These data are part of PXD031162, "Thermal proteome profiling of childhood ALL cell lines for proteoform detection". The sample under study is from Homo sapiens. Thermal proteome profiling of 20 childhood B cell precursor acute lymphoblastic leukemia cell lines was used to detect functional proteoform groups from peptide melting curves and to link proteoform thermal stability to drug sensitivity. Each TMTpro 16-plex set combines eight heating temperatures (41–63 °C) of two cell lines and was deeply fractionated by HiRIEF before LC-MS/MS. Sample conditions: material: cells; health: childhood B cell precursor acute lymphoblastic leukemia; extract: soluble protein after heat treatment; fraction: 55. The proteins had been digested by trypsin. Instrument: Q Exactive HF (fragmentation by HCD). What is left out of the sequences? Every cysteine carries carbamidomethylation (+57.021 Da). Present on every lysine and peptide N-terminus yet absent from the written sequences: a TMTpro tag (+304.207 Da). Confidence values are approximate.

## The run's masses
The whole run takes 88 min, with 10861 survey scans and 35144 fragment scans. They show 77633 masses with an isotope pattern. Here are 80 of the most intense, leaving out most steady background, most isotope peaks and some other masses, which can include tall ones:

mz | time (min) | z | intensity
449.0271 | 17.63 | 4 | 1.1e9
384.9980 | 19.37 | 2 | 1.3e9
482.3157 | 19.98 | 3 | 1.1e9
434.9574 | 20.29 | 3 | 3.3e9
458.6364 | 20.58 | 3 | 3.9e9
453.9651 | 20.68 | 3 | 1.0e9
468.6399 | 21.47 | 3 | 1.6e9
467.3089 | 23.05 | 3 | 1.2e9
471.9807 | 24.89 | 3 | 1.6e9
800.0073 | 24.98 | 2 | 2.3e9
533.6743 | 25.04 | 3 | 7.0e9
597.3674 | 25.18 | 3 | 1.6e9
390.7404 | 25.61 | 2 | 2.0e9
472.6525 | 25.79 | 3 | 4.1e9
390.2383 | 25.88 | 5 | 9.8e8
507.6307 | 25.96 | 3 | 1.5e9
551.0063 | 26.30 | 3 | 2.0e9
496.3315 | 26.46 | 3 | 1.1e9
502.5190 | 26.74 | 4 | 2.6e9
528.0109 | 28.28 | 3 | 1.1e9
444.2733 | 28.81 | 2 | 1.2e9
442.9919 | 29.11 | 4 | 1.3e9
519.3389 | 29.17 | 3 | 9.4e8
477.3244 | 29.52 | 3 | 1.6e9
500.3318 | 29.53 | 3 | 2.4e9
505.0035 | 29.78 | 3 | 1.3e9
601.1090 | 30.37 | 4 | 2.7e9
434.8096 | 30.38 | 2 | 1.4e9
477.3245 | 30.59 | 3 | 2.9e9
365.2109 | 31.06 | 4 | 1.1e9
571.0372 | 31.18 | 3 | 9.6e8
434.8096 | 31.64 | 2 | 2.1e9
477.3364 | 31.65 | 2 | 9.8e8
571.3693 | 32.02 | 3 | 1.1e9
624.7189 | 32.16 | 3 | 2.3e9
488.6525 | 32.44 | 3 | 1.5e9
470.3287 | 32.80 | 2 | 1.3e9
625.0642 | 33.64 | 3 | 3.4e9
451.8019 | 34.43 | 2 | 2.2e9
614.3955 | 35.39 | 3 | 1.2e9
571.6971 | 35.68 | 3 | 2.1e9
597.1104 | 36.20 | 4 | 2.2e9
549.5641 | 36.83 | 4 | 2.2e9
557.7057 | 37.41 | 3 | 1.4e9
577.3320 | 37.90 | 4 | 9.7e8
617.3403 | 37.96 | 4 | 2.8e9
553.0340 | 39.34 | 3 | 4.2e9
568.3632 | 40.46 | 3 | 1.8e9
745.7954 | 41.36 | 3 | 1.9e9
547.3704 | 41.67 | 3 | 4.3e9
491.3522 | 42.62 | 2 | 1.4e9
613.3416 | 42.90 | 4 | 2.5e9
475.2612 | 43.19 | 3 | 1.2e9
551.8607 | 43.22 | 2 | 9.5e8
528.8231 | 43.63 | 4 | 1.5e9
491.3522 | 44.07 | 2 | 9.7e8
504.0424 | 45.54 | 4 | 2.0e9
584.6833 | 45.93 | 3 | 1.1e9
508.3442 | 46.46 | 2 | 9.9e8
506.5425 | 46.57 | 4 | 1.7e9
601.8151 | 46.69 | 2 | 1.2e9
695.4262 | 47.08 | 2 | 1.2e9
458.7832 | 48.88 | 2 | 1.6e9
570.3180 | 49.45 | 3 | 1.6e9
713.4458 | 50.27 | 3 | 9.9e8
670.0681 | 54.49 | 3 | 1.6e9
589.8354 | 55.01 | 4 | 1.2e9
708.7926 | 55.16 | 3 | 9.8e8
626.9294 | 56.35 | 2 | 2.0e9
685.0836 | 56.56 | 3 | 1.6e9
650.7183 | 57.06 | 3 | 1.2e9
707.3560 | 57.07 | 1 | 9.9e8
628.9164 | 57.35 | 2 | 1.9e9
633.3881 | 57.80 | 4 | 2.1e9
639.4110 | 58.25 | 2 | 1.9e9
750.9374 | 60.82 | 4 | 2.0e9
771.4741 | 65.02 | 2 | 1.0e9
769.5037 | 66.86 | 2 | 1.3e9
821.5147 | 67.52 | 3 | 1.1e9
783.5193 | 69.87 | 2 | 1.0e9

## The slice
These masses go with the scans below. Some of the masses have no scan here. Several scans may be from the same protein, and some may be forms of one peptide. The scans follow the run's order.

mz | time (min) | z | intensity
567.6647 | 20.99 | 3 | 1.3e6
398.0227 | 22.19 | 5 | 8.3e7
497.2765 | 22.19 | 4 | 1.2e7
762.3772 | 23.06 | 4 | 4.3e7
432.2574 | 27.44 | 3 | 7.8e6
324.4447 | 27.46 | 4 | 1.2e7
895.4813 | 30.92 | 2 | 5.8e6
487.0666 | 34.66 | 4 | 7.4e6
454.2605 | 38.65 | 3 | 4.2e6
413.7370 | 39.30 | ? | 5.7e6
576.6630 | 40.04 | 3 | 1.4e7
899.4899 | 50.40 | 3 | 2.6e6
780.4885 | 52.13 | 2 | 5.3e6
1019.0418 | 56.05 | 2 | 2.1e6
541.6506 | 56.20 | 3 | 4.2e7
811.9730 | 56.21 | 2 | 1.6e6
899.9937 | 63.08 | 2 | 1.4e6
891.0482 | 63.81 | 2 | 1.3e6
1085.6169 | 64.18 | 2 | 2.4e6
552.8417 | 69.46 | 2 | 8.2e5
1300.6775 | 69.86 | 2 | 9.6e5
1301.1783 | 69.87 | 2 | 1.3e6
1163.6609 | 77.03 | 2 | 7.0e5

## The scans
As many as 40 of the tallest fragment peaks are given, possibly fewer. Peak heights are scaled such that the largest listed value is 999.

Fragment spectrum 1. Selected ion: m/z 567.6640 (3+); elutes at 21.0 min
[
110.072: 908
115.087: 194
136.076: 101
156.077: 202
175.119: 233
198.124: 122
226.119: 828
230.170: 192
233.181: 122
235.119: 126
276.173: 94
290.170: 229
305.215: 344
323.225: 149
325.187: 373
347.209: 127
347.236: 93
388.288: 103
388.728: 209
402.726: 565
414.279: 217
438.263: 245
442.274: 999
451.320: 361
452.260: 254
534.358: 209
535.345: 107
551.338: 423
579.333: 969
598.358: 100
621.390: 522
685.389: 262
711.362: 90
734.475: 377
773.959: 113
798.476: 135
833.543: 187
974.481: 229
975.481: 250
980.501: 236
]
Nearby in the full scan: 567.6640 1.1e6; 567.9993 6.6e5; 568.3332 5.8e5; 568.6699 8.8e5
Interpreted peaks:
451.320: y1+ +K
598.358: y2+ +M[Oxidation]
685.389: y3+ +S
798.476: y4+ +L
442.274: b1+ +H
579.333: b2+ +H
290.170: b2++
402.726: b4++ +PQ
452.260: b5++ +V
534.358: y2-CH4SO+
621.390: y3-CH4SO+
734.475: y4-CH4SO+
833.543: y5-CH4SO+
414.279: a1+
551.338: a2+
198.124: int(PQ-CO)
226.119: int(PQ)
235.119: int(HP)
325.187: int(PQV)
110.072: immonium H
305.215: cleaved tag
Peptide call: HHPQVLSM[Oxidation]K - almost certain
From: Bifunctional purine biosynthesis protein ATIC (ATIC, P31939)

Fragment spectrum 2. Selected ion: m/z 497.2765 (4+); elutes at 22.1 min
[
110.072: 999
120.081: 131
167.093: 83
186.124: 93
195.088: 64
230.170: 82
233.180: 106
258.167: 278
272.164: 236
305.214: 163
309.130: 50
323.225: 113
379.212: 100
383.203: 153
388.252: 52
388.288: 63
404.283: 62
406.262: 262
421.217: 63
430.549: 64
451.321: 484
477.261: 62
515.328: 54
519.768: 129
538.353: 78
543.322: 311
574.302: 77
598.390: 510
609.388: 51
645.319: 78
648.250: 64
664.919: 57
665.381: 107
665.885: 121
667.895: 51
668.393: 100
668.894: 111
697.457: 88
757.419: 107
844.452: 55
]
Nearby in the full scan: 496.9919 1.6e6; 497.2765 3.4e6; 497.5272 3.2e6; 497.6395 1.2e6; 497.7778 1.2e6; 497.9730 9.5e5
Interpreted peaks:
451.321: y1+ +K
598.390: y2+ +F
697.457: y3+ +V
406.262: b1+ +T
543.322: b2+ +H
272.164: b2++
757.419: b4+ +VD
379.212: b4++
844.452: b5+ +S
519.768: b7++ +HG
645.319: b9++ +HN
430.549: b9+++
515.328: a2+
167.093: int(HG-CO)
195.088: int(HG)
309.130: int(GHN)
110.072: immonium H
120.081: immonium F
305.214: cleaved tag
Peptide call: THVDSHGHNVFK - almost certain
From: DNA replication licensing factor MCM2 (MCM2, P49736)

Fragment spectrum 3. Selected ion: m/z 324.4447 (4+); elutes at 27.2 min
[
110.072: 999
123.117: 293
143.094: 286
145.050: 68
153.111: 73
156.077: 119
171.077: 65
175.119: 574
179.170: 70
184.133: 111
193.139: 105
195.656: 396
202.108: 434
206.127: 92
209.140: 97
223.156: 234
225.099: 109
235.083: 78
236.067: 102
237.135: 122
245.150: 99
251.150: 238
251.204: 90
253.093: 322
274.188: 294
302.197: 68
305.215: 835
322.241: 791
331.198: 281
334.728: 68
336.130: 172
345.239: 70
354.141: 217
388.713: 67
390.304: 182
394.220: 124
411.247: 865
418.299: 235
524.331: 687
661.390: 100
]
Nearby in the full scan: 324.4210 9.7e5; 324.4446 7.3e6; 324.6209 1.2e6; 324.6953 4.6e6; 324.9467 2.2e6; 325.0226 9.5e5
Interpreted peaks:
175.119: y1+ +R
274.188: y2+ +V
411.247: y3+ +H
206.127: y3++
524.331: y4+ +I
661.390: y5+ +H
331.198: y5++
388.713: y6++ +N[Deamidated]
418.299: b1+ +I
394.220: y3-NH3+
390.304: a1+
209.140: int(HV-CO)
223.156: int(HI-CO)
225.099: int(N[Deamidated]H-CO)
237.135: int(HV)
251.150: int(HI)
253.093: int(N[Deamidated]H)
336.130: int(TN[Deamidated]H-H2O)
354.141: int(TN[Deamidated]H)
110.072: immonium H
305.215: cleaved tag
Peptide call: ITN[Deamidated]HIHVR - almost certain
From: DNA replication licensing factor MCM2 (MCM2, P49736)

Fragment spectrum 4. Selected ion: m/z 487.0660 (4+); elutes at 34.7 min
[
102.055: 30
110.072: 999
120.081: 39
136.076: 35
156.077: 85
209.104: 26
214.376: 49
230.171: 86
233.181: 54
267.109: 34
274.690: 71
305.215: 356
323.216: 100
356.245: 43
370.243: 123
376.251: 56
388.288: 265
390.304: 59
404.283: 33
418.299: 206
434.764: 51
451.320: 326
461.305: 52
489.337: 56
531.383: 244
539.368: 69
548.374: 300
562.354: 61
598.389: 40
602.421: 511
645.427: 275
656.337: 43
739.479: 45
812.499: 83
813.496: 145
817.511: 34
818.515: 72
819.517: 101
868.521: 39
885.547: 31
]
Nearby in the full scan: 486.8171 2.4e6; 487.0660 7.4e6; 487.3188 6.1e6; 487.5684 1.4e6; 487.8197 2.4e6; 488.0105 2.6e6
Interpreted peaks:
451.320: y1+ +K
548.374: y2+ +P
274.690: y2++
645.427: y3+ +P
323.216: y3++
539.368: y4++ +K
418.299: b1+ +L
531.383: b2+ +L
602.421: b3+ +A
739.479: b4+ +H
370.243: b4++
868.521: b5+ +Q[Deamidated]
434.764: b5++
390.304: a1+
209.104: int(AH)
267.109: int(HQ[Deamidated])
562.354: int(Q[Deamidated]K)
110.072: immonium H
305.215: cleaved tag
Peptide call: LLAHQ[Deamidated]KPPK - almost certain
From: ATP-dependent 6-phosphofructokinase, liver type (PFKL, P17858)

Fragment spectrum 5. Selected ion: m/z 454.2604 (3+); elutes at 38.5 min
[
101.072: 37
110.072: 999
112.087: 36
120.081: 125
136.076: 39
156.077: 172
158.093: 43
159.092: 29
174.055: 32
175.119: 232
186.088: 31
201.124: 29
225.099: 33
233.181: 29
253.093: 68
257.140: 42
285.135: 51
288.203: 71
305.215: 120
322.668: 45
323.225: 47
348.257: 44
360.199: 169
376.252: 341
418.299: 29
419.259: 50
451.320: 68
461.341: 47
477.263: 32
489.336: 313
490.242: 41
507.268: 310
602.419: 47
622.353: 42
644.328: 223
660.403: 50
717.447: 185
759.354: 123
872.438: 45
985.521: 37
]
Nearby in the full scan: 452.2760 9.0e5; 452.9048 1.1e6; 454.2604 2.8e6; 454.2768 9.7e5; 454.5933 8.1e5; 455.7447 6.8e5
Interpreted peaks:
175.119: y1+ +R
360.199: y3+ +GQ
507.268: y4+ +F
644.328: y5+ +H
322.668: y5++
759.354: y6+ +D
872.438: y7+ +I
985.521: y8+ +I
376.252: b1+ +A
489.336: b2+ +I
602.419: b3+ +I
717.447: b4+ +D
158.093: y1-NH3+
490.242: y4-NH3+
348.257: a1+
461.341: a2+
186.088: int(GQ)
225.099: int(DH-CO)
253.093: int(DH)
257.140: int(HF-CO)
285.135: int(HF)
101.072: immonium Q
110.072: immonium H
112.087: immonium R-NH3
120.081: immonium F
305.215: cleaved tag
Peptide call: AIIDHFGQR - almost certain
From: Rab proteins geranylgeranyltransferase component A 2 (CHML, P26374)

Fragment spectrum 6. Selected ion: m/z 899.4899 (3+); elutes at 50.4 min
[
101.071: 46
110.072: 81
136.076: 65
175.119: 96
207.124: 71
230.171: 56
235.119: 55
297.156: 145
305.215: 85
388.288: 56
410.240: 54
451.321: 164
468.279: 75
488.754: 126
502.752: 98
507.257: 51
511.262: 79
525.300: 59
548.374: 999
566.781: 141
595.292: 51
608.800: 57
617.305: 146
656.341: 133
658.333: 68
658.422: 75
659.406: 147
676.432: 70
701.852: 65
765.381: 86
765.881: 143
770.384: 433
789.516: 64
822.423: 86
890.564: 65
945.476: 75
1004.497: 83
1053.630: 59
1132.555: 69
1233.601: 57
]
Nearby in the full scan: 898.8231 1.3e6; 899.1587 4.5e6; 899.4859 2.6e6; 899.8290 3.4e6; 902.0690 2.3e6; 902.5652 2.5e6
Interpreted peaks:
451.321: y1+ +K
548.374: y2+ +P
676.432: y3+ +Q
789.516: y4+ +L
890.564: y5+ +T
1053.630: y6+ +Y
468.279: b1+ +Y
525.300: b2+ +G
656.341: b3+ +M
770.384: b4+ +N
1004.497: b6+ +PH
502.752: b6++
1132.555: b7+ +Q
566.781: b7++
1233.601: b8+ +T
617.305: b8++
765.381: b11++ +PAQ
658.422: y3-H2O+
659.406: y3-NH3+
207.124: int(PH-CO)
235.119: int(PH)
297.156: int(PAQ)
410.240: int(PAQL)
101.071: immonium Q
110.072: immonium H
136.076: immonium Y
305.215: cleaved tag
765.881: b11++ isotope
Peptide call: YGMNPHQTPAQLYTLQPK selected as M+1 - highly likely
From: Bifunctional purine biosynthesis protein ATIC (ATIC, P31939)

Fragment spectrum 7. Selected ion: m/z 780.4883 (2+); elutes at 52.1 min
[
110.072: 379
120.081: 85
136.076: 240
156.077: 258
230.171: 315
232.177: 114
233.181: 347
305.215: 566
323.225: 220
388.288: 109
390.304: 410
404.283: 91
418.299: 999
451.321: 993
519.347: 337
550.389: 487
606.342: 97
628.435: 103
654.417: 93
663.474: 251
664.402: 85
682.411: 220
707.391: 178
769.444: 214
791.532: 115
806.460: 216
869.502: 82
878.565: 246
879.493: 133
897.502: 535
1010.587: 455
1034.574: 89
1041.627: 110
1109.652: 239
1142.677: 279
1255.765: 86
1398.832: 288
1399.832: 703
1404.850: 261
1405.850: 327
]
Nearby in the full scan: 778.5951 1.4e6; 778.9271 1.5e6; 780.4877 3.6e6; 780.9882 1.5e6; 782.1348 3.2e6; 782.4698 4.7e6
Interpreted peaks:
451.321: y1+ +K
550.389: y2+ +V
663.474: y3+ +I
791.532: y4+ +Q
878.565: y5+ +S
1041.627: y6+ +Y
1142.677: y7+ +T
418.299: b1+ +I
519.347: b2+ +T
682.411: b3+ +Y
769.444: b4+ +S
897.502: b5+ +Q
1010.587: b6+ +I
1109.652: b7+ +V
664.402: b3-H2O+
879.493: b5-H2O+
390.304: a1+
654.417: a3+
869.502: a5+
136.076: immonium Y
305.215: cleaved tag
Peptide call: ITYSQIVK - almost certain
From: Rab proteins geranylgeranyltransferase component A 2 (CHML, P26374)

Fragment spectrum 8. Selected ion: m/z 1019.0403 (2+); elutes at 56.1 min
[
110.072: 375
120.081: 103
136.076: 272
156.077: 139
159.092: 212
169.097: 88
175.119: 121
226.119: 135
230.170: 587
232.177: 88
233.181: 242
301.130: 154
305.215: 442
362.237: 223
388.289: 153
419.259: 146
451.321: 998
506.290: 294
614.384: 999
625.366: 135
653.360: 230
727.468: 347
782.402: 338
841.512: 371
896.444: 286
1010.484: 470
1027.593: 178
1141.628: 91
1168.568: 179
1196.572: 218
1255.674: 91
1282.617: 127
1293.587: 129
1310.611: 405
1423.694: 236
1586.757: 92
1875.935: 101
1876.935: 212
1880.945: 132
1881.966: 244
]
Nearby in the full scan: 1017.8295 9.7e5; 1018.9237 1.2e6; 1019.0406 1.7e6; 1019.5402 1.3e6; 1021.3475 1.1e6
Interpreted peaks:
451.321: y1+ +K
614.384: y2+ +Y
727.468: y3+ +I
841.512: y4+ +N
1027.593: y5+ +W
1141.628: y6+ +N
1255.674: y7+ +N
362.237: b1+ +G
419.259: b2+ +G
506.290: b3+ +S
653.360: b4+ +F
782.402: b5+ +E
896.444: b6+ +N
1010.484: b7+ +N
1196.572: b8+ +W
1310.611: b9+ +N
1423.694: b10+ +I
1586.757: b11+ +Y
1293.587: b9-NH3+
625.366: a4+
1168.568: a8+
1282.617: a9+
301.130: int(NW)
120.081: immonium F
136.076: immonium Y
159.092: immonium W
305.215: cleaved tag
Peptide call: GGSFENNWNIYK - almost certain
From: ATP-dependent 6-phosphofructokinase, liver type (PFKL, P17858)

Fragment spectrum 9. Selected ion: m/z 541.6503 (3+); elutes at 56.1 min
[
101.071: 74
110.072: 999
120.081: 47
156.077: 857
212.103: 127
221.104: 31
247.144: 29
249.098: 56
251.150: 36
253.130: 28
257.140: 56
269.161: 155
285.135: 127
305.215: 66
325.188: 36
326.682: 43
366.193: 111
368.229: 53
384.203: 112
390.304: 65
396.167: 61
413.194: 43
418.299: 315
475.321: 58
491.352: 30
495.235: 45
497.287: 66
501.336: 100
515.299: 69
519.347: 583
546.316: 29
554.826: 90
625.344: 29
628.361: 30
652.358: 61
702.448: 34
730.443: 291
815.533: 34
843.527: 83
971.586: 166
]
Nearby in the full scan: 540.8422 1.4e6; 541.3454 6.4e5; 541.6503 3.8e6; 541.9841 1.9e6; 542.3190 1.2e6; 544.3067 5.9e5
Interpreted peaks:
156.077: y1+ +H
269.161: y2+ +L
368.229: y3+ +V
515.299: y4+ +F
652.358: y5+ +H
326.682: y5++
418.299: b1+ +L
519.347: b2+ +T
730.443: b4+ +PN
843.527: b5+ +L
971.586: b6+ +Q
554.826: b7++ +H
628.361: b8++ +F
251.150: y2-H2O+
497.287: y4-H2O+
501.336: b2-H2O+
546.316: b7-NH3++
390.304: a1+
491.352: a2+
702.448: a4+
815.533: a5+
212.103: int(PN)
247.144: int(FV)
257.140: int(HF-CO)
285.135: int(HF)
325.188: int(PNL)
384.203: int(HFV)
413.194: int(QHF)
101.071: immonium Q
110.072: immonium H
120.081: immonium F
305.215: cleaved tag
Peptide call: LTPNLQHFVLH - almost certain
From: Rab proteins geranylgeranyltransferase component A 2 (CHML, P26374)

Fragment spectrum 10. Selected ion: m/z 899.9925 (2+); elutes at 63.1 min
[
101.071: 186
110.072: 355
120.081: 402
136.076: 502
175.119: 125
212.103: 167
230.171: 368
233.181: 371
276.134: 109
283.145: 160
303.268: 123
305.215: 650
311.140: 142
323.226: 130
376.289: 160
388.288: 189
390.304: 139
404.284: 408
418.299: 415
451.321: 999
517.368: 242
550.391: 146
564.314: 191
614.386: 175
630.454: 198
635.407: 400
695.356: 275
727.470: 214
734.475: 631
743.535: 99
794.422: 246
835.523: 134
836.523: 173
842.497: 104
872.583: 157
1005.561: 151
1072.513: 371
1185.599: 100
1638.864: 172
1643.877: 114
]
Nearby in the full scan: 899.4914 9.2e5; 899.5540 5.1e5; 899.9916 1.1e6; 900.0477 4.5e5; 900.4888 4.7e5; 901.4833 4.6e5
Interpreted peaks:
451.321: y1+ +K
614.386: y2+ +Y
727.470: y3+ +L
842.497: y4+ +D
1005.561: y5+ +Y
404.284: b1+ +V
564.314: b2+ +C
695.356: b3+ +M
794.422: b4+ +V
1072.513: b6+ +YD
1185.599: b7+ +L
376.289: a1+
136.076: immonium Y
305.215: cleaved tag
Peptide call: VCMVYDLYK - almost certain
From: Bifunctional purine biosynthesis protein ATIC (ATIC, P31939)

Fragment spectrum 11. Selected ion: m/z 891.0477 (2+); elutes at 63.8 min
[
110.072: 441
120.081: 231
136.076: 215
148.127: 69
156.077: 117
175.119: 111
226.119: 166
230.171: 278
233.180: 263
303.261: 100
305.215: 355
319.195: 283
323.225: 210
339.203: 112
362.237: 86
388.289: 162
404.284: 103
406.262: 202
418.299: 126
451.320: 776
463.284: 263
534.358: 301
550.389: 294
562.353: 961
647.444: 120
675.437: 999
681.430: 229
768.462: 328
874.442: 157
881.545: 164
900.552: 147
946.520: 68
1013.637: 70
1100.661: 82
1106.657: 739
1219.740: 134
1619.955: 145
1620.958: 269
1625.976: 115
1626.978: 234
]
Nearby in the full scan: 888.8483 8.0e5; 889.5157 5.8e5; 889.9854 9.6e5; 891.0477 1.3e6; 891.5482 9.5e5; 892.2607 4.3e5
Interpreted peaks:
451.320: y1+ +K
550.389: y2+ +V
681.430: y3+ +M
768.462: y4+ +S
881.545: y5+ +L
1106.657: y7+ +PQ
1219.740: y8+ +L
406.262: b1+ +T
463.284: b2+ +G
562.353: b3+ +V
675.437: b4+ +L
900.552: b6+ +PQ
1013.637: b7+ +L
1100.661: b8+ +S
534.358: a3+
647.444: a4+
226.119: int(PQ)
339.203: int(LPQ)
305.215: cleaved tag
Peptide call: TGVLPQLSMVK - almost certain
From: DNA replication licensing factor MCM2 (MCM2, P49736)

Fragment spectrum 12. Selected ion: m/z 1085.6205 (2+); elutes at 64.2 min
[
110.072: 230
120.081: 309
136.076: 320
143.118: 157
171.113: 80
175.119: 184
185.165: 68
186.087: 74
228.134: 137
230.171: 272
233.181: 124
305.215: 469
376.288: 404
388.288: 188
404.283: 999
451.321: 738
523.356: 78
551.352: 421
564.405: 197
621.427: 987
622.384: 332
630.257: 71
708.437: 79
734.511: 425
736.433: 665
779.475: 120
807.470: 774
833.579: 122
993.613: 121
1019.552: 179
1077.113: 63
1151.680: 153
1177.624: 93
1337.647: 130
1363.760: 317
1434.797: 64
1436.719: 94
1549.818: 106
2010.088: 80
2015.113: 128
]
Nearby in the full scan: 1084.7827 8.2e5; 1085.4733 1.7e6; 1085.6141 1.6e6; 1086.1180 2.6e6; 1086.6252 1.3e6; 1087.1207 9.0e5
Interpreted peaks:
451.321: y1+ +K
564.405: y2+ +L
621.427: y3+ +G
734.511: y4+ +I
833.579: y5+ +V
993.613: y6+ +C
1151.680: y8+ +SA
1363.760: y10+ +PD
1434.797: y11+ +A
404.283: b1+ +V
551.352: b2+ +F
622.384: b3+ +A
736.433: b4+ +N
807.470: b5+ +A
1019.552: b7+ +PD
1177.624: b9+ +SA
1337.647: b10+ +C
1436.719: b11+ +V
376.288: a1+
523.356: a2+
708.437: a4+
779.475: a5+
143.118: int(IG-CO)
171.113: int(IG)
186.087: int(AN)
630.257: int(PDSACV)
120.081: immonium F
305.215: cleaved tag
Peptide call: VFANAPDSACVIGLK - almost certain
From: ATP-dependent 6-phosphofructokinase, liver type (PFKL, P17858)

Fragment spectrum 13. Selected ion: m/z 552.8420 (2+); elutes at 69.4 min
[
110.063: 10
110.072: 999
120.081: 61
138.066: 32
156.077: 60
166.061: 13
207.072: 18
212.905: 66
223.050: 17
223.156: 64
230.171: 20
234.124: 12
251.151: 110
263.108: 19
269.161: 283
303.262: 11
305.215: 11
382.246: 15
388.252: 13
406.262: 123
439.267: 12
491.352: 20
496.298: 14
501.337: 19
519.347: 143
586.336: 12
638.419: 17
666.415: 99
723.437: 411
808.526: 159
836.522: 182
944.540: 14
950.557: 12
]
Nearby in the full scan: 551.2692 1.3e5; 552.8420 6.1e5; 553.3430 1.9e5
Interpreted peaks:
269.161: y2+ +HL
382.246: y3+ +L
439.267: y4+ +G
586.336: y5+ +F
406.262: b1+ +T
519.347: b2+ +L
666.415: b3+ +F
723.437: b4+ +G
836.522: b5+ +L
251.151: y2-H2O+
501.337: b2-H2O+
491.352: a2+
638.419: a3+
808.526: a5+
110.072: immonium H
120.081: immonium F
305.215: cleaved tag
Peptide call: TLFGLHL - almost certain
From: Bifunctional purine biosynthesis protein ATIC (ATIC, P31939)

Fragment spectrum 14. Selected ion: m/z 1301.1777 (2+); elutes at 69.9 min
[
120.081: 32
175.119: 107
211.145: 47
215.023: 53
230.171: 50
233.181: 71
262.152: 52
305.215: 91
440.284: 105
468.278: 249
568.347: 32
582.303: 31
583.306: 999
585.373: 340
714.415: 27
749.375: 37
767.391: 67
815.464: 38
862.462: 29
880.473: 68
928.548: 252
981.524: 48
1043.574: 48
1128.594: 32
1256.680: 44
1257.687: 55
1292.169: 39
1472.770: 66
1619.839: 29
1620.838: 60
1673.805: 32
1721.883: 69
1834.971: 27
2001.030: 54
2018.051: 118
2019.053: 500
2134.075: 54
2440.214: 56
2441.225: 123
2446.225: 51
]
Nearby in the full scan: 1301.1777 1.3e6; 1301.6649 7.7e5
Interpreted peaks:
175.119: y1+ +R
262.152: y2+ +S
585.373: y5+ +PII
714.415: y6+ +E
815.464: y7+ +T
928.548: y8+ +L
1043.574: y9+ +D
1256.680: y11+ +NV
1472.770: y13+ +SE
1619.839: y14+ +F
2018.051: y18+
468.278: b1+ +Y
583.306: b2+ +D
767.391: b4+ +PS
880.473: b5+ +L
981.524: b6+ +T
1128.594: b7+ +F
568.347: y5-NH3+
2001.030: y18-NH3+
749.375: b4-H2O+
862.462: b5-H2O+
440.284: a1+
1292.169: precursor-NH3++
211.145: int(PI)
120.081: immonium F
305.215: cleaved tag
1257.687: y11+ isotope
1620.838: y14+ isotope
2019.053: y18+ isotope
Peptide call: YDPSLTFSENVDLTEPIISR selected as M+1 - highly likely
From: DNA replication licensing factor MCM2 (MCM2, P49736)

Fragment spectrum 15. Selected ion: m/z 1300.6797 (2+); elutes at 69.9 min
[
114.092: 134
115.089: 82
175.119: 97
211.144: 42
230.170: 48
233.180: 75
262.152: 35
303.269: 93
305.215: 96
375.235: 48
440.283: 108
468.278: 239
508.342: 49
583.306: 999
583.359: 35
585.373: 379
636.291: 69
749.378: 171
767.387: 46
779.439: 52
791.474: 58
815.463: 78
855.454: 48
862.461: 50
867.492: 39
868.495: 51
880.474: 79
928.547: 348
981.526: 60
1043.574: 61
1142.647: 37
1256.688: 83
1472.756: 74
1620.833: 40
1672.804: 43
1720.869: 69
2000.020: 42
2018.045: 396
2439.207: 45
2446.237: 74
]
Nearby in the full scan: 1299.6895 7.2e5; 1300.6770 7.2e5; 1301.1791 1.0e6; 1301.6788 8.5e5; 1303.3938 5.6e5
Interpreted peaks:
175.119: y1+ +R
262.152: y2+ +S
375.235: y3+ +I
585.373: y5+ +PI
815.463: y7+ +TE
928.547: y8+ +L
1043.574: y9+ +D
1142.647: y10+ +V
1256.688: y11+ +N
1472.756: y13+ +SE
1720.869: y15+ +TF
2018.045: y18+ +PSL
468.278: b1+ +Y
583.306: b2+ +D
767.387: b4+ +PS
880.474: b5+ +L
981.526: b6+ +T
1672.804: b12+
2000.020: y18-H2O+
749.378: b4-H2O+
862.461: b5-H2O+
440.283: a1+
211.144: int(PI)
305.215: cleaved tag
Peptide call: YDPSLTFSENVDLTEPIISR - almost certain
From: DNA replication licensing factor MCM2 (MCM2, P49736)

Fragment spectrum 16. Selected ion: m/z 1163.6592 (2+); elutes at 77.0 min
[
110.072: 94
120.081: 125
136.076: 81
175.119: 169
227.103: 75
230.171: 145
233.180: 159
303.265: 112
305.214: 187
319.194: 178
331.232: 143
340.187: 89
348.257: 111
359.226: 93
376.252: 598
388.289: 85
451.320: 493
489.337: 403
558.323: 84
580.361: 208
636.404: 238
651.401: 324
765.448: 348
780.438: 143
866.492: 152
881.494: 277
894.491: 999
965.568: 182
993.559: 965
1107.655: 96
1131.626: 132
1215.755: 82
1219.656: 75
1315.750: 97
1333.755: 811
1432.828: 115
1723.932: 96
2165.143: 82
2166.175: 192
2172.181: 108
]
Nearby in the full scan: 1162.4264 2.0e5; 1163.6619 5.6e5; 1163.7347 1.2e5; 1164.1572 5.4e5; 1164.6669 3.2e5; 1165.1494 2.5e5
Interpreted peaks:
451.320: y1+ +K
580.361: y2+ +E
651.401: y3+ +A
780.438: y4+ +E
881.494: y5+ +T
1107.655: y7+ +LL
1333.755: y9+ +PE
1432.828: y10+ +V
376.252: b1+ +A
489.337: b2+ +L
636.404: b3+ +F
765.448: b4+ +E
894.491: b5+ +E
993.559: b6+ +V
1219.656: b8+ +PE
1315.750: y9-H2O+
348.257: a1+
866.492: a5+
965.568: a6+
227.103: int(PE)
340.187: int(PEL)
120.081: immonium F
305.214: cleaved tag
Peptide call: ALFEEVPELLTEAEK - almost certain
From: Bifunctional purine biosynthesis protein ATIC (ATIC, P31939)

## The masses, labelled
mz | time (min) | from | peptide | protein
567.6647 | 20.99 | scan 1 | HHPQVLSM[Oxidation]K | ATIC
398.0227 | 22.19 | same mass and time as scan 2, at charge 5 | THVDSHGHNVFK | MCM2
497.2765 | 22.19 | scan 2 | THVDSHGHNVFK | MCM2
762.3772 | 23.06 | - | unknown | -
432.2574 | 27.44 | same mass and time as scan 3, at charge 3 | ITN[Deamidated]HIHVR | MCM2
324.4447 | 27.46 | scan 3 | ITN[Deamidated]HIHVR | MCM2
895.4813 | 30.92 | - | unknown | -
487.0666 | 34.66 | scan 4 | LLAHQ[Deamidated]KPPK | PFKL
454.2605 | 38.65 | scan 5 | AIIDHFGQR | CHML
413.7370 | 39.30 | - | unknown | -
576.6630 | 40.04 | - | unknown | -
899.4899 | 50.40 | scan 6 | YGMNPHQTPAQLYTLQPK selected as M+1 | ATIC
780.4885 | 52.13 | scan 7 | ITYSQIVK | CHML
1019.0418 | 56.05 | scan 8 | GGSFENNWNIYK | PFKL
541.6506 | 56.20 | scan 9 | LTPNLQHFVLH | CHML
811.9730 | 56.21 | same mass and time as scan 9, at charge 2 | LTPNLQHFVLH | CHML
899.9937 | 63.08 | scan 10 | VCMVYDLYK | ATIC
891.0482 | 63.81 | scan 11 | TGVLPQLSMVK | MCM2
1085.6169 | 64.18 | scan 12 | VFANAPDSACVIGLK | PFKL
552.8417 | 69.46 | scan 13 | TLFGLHL | ATIC
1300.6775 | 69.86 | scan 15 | YDPSLTFSENVDLTEPIISR | MCM2
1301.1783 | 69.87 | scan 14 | YDPSLTFSENVDLTEPIISR selected as M+1 | MCM2
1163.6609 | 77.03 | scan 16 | ALFEEVPELLTEAEK | ATIC

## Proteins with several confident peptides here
- Scans 1, 6, 10, 13 and 16: 5 peptides of Bifunctional purine biosynthesis protein ATIC (ATIC, P31939). These scans cover residues 208-225, 286-294, 380-386, 469-477 and 510-524 of its 592 residues.
- Scans 2, 3, 11, 14 and 15: 4 peptides of DNA replication licensing factor MCM2 (MCM2, P49736). These scans cover residues 205-216, 277-284, 316-326 and 637-656 of its 904 residues.
- Scans 4, 8 and 12: 3 peptides of ATP-dependent 6-phosphofructokinase, liver type (PFKL, P17858). These scans cover residues 375-395 and 699-713 of its 780 residues.
- Scans 5, 7 and 9: 3 peptides of Rab proteins geranylgeranyltransferase component A 2 (CHML, P26374). These scans cover residues 217-224, 331-341 and 420-428 of its 656 residues.